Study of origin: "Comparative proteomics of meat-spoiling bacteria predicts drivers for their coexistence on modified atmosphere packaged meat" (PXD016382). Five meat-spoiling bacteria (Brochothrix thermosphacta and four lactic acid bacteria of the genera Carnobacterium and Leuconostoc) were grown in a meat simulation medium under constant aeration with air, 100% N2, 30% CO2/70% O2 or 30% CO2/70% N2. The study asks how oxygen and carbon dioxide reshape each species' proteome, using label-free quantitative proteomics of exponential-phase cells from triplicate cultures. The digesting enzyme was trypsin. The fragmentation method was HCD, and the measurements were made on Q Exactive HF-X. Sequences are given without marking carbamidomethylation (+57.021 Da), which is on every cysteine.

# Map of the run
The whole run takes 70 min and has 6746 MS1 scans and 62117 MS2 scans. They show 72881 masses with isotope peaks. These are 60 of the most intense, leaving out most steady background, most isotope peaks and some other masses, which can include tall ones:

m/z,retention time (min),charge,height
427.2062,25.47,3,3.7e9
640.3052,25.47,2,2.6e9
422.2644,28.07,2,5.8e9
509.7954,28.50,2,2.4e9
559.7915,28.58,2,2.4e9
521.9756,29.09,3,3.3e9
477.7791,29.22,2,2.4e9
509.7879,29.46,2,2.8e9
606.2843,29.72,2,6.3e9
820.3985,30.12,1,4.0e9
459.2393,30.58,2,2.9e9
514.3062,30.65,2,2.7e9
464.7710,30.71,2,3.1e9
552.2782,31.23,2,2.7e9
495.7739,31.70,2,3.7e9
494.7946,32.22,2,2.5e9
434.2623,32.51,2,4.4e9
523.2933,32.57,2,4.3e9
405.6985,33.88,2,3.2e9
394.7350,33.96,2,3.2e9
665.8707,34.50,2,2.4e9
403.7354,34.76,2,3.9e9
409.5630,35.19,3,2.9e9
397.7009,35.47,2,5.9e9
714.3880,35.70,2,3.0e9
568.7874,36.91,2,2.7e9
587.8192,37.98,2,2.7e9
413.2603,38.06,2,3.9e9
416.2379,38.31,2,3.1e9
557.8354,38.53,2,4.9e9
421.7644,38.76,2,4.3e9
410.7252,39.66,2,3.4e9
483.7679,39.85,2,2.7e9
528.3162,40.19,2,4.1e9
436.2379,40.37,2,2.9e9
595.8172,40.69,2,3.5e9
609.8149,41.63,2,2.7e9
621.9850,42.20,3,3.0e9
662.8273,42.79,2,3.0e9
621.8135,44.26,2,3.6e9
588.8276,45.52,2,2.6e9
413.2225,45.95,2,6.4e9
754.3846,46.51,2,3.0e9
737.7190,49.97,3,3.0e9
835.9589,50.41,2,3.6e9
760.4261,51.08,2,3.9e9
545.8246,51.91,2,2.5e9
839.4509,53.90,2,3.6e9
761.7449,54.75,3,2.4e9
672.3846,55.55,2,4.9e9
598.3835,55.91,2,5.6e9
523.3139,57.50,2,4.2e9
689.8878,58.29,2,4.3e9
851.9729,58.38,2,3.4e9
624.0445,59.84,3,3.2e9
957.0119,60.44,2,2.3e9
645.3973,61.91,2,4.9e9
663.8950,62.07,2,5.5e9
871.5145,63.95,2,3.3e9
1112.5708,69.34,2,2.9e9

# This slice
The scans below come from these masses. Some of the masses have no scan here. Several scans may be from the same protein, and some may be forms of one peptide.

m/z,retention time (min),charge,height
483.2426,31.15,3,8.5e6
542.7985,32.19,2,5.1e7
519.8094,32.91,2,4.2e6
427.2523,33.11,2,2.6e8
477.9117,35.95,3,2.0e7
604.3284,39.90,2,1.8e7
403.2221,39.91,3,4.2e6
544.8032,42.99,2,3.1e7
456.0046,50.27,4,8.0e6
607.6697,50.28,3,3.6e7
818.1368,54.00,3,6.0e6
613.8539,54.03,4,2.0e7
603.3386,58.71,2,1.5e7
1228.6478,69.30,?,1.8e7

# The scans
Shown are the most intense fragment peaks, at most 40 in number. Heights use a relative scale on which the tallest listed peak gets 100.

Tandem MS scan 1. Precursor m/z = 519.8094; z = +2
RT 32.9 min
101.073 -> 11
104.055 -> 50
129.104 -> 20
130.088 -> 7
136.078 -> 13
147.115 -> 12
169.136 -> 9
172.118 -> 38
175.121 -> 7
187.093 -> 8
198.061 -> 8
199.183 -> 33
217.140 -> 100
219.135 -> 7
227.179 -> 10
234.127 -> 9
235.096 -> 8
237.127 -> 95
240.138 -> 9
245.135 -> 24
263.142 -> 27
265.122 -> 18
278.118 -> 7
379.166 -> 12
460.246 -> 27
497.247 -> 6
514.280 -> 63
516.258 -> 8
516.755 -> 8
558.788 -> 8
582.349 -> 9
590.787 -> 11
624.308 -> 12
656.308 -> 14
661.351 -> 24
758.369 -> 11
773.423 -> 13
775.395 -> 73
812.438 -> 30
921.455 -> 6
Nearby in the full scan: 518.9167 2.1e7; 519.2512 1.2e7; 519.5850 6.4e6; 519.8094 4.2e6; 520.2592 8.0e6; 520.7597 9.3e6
Ion assignments:
130.088,y_1-NH3
147.115,y_1
199.183,a_2
227.179,b_2
514.280,b_5
812.438,y_8
Suggested sequence: LLTEGIHAGK, probability 90%
Protein: UvrABC system protein B (uvrB, A0A2R8A0T5)

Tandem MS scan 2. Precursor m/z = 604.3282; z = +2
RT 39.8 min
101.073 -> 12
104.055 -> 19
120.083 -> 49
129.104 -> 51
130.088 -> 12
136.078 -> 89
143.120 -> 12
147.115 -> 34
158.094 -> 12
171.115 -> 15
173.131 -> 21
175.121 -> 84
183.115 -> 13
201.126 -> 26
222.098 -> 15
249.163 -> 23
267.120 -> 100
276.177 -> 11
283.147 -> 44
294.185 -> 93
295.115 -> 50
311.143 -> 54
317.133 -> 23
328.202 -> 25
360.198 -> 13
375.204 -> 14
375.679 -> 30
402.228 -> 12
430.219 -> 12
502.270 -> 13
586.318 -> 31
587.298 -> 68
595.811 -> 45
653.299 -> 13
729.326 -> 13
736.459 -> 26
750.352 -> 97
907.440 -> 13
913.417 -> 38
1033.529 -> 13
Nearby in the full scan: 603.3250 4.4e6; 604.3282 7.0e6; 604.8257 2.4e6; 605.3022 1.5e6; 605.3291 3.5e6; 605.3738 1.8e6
Ion assignments:
104.055,immonium M
120.083,immonium F
158.094,y_1-NH3
175.121,y_1
595.811,parent-NH3^2
1033.529,b_8
Suggested sequence: RLVEMQFER, probability 60%
Protein: UvrABC system protein B (uvrB, A0A2R8A0T5), if the peptide is right

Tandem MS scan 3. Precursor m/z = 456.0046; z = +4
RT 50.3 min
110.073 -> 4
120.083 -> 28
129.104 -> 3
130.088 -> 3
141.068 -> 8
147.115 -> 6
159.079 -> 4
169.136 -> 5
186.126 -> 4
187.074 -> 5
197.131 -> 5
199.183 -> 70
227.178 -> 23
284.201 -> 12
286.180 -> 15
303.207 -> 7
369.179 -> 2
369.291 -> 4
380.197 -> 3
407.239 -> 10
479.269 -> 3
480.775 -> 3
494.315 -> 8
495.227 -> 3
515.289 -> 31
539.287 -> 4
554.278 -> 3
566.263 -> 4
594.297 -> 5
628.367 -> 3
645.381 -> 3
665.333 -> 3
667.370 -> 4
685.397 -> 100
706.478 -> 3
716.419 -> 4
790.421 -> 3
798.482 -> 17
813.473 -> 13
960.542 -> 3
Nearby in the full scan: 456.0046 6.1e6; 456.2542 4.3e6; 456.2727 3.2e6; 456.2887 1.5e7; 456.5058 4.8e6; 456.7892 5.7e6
Ion assignments:
110.073,immonium H
120.083,immonium F
129.104,y_1-H2O
130.088,y_1-NH3
147.115,y_1
159.079,a_2
187.074,b_2
380.197,int(IEH)
407.239,y_7^2
479.269,int(IEHV)
480.775,y_8^2
495.227,int(DIEH)
554.278,int(PATHF)
566.263,b_5
628.367,y_11^2
645.381,y_5
665.333,b_6
716.419,y_6
813.473,y_7
960.542,y_8
Suggested sequence: ADIEHVPVFPATHFIK, probability 99%
Protein: UvrABC system protein B (uvrB, A0A2R8A0T5)
Probable co-eluting peptide: LLGLPDGVK, 2+, precursor 456.29. Ions: b_2 227.178, b_3 284.201, y_3 303.207, y_5 515.289, y_7 685.397, y_8 798.482

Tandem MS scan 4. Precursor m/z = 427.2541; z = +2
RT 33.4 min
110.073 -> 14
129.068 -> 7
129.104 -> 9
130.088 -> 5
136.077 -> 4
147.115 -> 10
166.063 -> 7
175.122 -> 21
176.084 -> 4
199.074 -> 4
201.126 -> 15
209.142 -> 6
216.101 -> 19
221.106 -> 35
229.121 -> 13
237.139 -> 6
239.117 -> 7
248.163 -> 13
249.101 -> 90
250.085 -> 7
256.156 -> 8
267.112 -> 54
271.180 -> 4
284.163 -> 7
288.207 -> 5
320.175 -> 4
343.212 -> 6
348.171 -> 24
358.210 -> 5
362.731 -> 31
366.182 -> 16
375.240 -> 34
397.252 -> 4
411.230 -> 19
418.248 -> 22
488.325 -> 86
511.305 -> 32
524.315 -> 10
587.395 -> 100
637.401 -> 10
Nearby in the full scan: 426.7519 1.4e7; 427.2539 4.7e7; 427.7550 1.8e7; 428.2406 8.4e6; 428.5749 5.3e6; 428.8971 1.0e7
Ion assignments:
110.073,immonium H
175.122,y_1
201.126,int(LS)
209.142,int(HV-CO)
237.139,int(HV)
239.117,a_2
249.101,b_2-H2O
267.112,b_2
271.180,y_2-NH3
288.207,y_2
348.171,b_3-H2O
358.210,y_3-NH3
362.731,y_6^2
366.182,b_3
375.240,y_3
418.248,parent-H2O^2
488.325,y_4
587.395,y_5
Suggested sequence: EHVLSLR, probability 50%; alternatively EHVLSIR, probability 50%
Mass alone cannot separate the I and L versions.
Protein: UvrABC system protein B (uvrB, A0A2R8A0T5)

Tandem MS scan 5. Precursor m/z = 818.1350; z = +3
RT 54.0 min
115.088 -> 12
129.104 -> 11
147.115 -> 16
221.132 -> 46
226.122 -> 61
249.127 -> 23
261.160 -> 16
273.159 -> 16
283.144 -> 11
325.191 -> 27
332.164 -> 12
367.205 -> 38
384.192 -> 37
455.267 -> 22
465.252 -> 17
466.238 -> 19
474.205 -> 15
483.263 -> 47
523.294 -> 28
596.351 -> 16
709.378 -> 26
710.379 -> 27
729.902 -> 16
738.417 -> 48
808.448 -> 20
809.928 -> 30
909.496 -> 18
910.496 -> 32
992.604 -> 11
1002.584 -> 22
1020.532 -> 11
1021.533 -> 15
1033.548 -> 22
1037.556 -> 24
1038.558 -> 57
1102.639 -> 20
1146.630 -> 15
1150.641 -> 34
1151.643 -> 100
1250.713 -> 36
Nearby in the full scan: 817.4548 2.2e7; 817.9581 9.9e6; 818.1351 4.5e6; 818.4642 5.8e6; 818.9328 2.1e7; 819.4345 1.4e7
Ion assignments:
129.104,y_1-H2O
147.115,y_1
221.132,a_2
249.127,b_2
261.160,y_2
332.164,b_3-H2O
992.604,y_9
1002.584,y_18^2
1102.639,y_20^2
Suggested sequence: TFTVSNVIQEVNKPTLVIAHNK, probability 60%
Protein: UvrABC system protein B (uvrB, A0A2R8A0T5), if the peptide is right
Probable co-eluting peptide: TGPQVIQTVWGVGYK, 2+, precursor 816.96. Ions: y_3 367.205, b_4 384.192, b_5 483.263, y_5 523.294, b_6 596.351, y_6 709.378, y_7 808.448, y_8 909.496, y_9 1037.556, y_10 1150.641

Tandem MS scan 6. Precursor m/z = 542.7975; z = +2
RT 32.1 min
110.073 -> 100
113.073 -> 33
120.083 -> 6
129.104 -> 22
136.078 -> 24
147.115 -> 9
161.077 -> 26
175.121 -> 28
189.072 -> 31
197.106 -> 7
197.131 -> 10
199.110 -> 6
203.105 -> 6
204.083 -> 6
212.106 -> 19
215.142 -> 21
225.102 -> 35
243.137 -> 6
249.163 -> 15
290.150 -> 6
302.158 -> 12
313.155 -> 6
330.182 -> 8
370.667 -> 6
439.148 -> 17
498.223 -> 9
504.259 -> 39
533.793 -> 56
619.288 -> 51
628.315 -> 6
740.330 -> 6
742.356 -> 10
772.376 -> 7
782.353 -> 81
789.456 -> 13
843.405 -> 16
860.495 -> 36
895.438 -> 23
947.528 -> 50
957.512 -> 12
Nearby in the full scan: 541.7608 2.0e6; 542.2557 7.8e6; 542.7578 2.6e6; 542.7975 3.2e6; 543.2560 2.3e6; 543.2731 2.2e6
Ion assignments:
110.073,immonium H
175.121,y_1
197.106,a_2
225.102,b_2
533.793,parent-H2O^2
789.456,y_7
860.495,y_8
947.528,y_9
Suggested sequence: HSATSALLER, probability 80%; alternatively HSATASLLER, probability 10%
The evidence is split between these peptides.
Protein: UvrABC system protein B (uvrB, A0A2R8A0T5), if the peptide is right

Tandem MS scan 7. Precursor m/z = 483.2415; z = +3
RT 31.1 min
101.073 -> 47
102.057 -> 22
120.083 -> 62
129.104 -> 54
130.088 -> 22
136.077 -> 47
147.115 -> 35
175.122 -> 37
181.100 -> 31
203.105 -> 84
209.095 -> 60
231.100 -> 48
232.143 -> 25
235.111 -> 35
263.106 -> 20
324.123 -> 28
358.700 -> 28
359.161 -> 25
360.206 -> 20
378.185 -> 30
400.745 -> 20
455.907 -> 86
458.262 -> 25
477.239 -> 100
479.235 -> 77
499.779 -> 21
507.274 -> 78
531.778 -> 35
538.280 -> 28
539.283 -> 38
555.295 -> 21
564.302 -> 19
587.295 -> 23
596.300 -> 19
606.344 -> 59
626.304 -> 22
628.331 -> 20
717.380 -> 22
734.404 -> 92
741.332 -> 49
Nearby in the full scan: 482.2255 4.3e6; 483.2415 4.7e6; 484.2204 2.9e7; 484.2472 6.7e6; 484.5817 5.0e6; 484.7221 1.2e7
Ion assignments:
101.073,a_1
102.057,immonium E
175.122,y_1
400.745,y_6^2
458.262,y_7^2
477.239,parent-H2O^3
499.779,y_8-CH4SO^2
531.778,y_8^2
564.302,y_9-CH4SO^2
587.295,y_9-H2O^2
596.300,y_9^2
Suggested sequence: QGAEM(ox)DRNELLR, probability 90%
Protein: UvrABC system protein B (uvrB, A0A2R8A0T5)
Probable co-eluting peptide: TEQVFQGR, 2+, precursor 482.75. Ions: b_2 231.100, y_2 232.143, b_3 359.161, y_3 360.206, y_4 507.274, y_5 606.344, y_6 734.404

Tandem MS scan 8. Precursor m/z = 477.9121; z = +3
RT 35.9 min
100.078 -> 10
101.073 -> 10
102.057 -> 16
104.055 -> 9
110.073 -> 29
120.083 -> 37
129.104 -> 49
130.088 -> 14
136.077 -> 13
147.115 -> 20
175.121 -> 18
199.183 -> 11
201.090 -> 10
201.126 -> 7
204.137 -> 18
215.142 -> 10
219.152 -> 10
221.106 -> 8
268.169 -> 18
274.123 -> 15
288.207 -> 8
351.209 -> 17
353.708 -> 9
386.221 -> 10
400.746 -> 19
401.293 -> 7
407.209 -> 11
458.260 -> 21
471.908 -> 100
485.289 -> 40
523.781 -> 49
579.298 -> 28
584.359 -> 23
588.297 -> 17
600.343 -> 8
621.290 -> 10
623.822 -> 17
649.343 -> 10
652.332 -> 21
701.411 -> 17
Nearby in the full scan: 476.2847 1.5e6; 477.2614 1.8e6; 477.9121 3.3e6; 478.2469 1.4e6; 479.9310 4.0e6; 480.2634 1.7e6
Relative to scan 7, this peptide measures about 15.99 Da lighter. The peaks in common include that scan's y_1, y_6^2 and y_7^2. Shifted by that mass, divided by the ion's charge: scan 7's y_8^2 to 523.781.
Ion assignments:
101.073,a_1
102.057,immonium E
104.055,immonium M
175.121,y_1
201.090,int(AE)
288.207,y_2
400.746,y_6^2
401.293,y_3
458.260,y_7^2
471.908,parent-H2O^3
523.781,y_8^2
579.298,y_9-H2O^2
623.822,y_10^2
652.332,y_11^2
Suggested sequence: QGAEMDRNELLR, probability 99%
Protein: UvrABC system protein B (uvrB, A0A2R8A0T5)

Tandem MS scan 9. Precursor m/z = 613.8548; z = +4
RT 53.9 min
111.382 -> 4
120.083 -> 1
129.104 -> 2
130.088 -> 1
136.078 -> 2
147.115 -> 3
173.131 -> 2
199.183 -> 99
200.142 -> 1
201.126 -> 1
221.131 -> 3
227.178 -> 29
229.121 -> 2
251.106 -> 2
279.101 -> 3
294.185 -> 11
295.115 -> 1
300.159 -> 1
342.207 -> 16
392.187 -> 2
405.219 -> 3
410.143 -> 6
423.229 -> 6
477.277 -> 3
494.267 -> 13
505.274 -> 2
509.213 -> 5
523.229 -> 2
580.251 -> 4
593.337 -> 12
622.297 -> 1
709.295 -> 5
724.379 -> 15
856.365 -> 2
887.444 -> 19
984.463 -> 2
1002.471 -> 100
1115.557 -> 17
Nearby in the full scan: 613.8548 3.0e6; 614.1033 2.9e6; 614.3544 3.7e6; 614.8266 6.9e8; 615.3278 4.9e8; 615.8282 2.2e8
Ion assignments:
120.083,immonium F
129.104,y_1-H2O
130.088,y_1-NH3
147.115,y_1
221.131,a_2
Suggested sequence: TFTVSNVIQEVNKPTLVIAHNK, probability 60%
Protein: UvrABC system protein B (uvrB, A0A2R8A0T5), if the peptide is right

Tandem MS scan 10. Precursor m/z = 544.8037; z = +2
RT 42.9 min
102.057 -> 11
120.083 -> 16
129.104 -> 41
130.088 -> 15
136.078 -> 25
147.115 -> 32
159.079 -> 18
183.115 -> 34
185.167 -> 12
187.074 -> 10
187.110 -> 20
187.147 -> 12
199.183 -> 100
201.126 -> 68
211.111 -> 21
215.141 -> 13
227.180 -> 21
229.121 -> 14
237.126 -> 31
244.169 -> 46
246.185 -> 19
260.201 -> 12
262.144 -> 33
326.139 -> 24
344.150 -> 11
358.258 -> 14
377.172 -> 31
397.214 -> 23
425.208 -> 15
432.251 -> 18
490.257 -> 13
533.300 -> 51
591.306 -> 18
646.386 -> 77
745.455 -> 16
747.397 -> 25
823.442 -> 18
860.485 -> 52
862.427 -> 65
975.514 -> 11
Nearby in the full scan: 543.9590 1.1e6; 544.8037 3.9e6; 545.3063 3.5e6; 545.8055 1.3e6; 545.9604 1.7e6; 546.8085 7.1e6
Ion assignments:
102.057,a_1
129.104,y_1-H2O
130.088,y_1-NH3
147.115,y_1
159.079,int(TG)
187.074,int(GE)
187.147,int(LT-CO)
201.126,a_2
211.111,b_2-H2O
215.141,int(LT)
229.121,b_2
246.185,y_2
326.139,b_3-H2O
344.150,b_3
425.208,b_4-H2O
432.251,y_4
533.300,y_5
646.386,y_6
745.455,y_7
860.485,y_8
Suggested sequence: EVDVLTGEVK, probability 99%
Protein: UvrABC system protein B (uvrB, A0A2R8A0T5)

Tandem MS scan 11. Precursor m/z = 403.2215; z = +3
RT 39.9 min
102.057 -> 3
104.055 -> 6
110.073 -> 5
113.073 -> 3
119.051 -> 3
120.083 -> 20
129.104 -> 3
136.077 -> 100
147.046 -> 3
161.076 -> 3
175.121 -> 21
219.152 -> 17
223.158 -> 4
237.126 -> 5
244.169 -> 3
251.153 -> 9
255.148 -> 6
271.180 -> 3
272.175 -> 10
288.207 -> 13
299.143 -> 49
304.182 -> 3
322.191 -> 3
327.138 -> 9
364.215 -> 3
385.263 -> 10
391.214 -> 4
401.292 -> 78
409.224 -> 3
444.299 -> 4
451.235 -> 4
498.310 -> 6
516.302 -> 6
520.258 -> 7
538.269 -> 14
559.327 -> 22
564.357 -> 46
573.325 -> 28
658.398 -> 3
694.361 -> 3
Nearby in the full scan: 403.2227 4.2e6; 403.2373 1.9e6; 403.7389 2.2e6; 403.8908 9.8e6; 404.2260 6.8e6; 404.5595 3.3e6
Ion assignments:
102.057,immonium E
104.055,immonium M
120.083,immonium F
175.121,y_1
451.235,y_3
498.310,b_4
Suggested sequence: RLVEMQFER, probability 80%
Protein: UvrABC system protein B (uvrB, A0A2R8A0T5), if the peptide is right

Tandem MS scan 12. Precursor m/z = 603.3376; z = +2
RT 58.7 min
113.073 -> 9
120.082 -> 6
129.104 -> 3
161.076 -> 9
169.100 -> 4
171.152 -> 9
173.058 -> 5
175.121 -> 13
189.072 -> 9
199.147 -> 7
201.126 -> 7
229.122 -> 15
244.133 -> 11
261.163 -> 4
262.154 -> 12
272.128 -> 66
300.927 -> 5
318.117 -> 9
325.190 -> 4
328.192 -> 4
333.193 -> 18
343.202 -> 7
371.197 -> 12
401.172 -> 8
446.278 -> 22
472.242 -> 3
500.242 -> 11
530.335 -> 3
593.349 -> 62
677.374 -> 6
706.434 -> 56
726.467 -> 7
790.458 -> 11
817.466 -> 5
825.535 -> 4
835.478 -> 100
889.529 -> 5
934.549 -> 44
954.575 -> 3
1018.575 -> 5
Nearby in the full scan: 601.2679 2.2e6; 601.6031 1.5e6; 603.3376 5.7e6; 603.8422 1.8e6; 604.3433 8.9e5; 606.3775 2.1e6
Ion assignments:
120.082,immonium F
171.152,int(VV-CO)
173.058,b_2
175.121,y_1
199.147,int(VV)
201.126,int(VE-CO)
229.122,int(VE)
244.133,a_3
261.163,int(IF)
262.154,y_2
272.128,b_3
328.192,int(VVE)
333.193,y_3
343.202,a_4
371.197,b_4
446.278,y_4
500.242,b_5
593.349,y_5
706.434,y_6
817.466,y_7-H2O
835.478,y_7
934.549,y_8
Suggested sequence: GDVVEIFLASR, probability 99%
Protein: UvrABC system protein B (uvrB, A0A2R8A0T5)
Probable co-eluting peptide: GMEVLM(ox)ELIR, 2+, precursor 603.82. Ions: b_2 189.072, b_3 318.117, y_4 530.335, y_5 677.374, y_6 790.458, y_7 889.529, y_8 1018.575

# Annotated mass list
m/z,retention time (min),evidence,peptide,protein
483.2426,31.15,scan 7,QGAEM(ox)DRNELLR,uvrB
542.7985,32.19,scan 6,HSATSALLER (uncertain),"uvrB, if the peptide is right"
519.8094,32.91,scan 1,LLTEGIHAGK,uvrB
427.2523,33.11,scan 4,EHVLSLR (I or L uncertain),uvrB
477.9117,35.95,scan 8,QGAEMDRNELLR,uvrB
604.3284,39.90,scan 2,RLVEMQFER (uncertain),"uvrB, if the peptide is right"
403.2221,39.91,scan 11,RLVEMQFER (uncertain),"uvrB, if the peptide is right"
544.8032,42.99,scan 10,EVDVLTGEVK,uvrB
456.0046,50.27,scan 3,ADIEHVPVFPATHFIK,uvrB
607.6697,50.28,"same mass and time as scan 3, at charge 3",ADIEHVPVFPATHFIK,uvrB
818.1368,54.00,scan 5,TFTVSNVIQEVNKPTLVIAHNK (uncertain),"uvrB, if the peptide is right"
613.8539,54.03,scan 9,TFTVSNVIQEVNKPTLVIAHNK (uncertain),"uvrB, if the peptide is right"
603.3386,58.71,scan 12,GDVVEIFLASR,uvrB
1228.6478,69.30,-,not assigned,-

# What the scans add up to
- Scans 1, 3, 4, 7, 8, 10 and 12: 6 peptides of UvrABC system protein B (uvrB, A0A2R8A0T5). These scans cover residues 24-33, 157-175, 198-208 and 227-252 of its 660 residues. Scans 2, 5, 6, 9 and 11 may belong here too.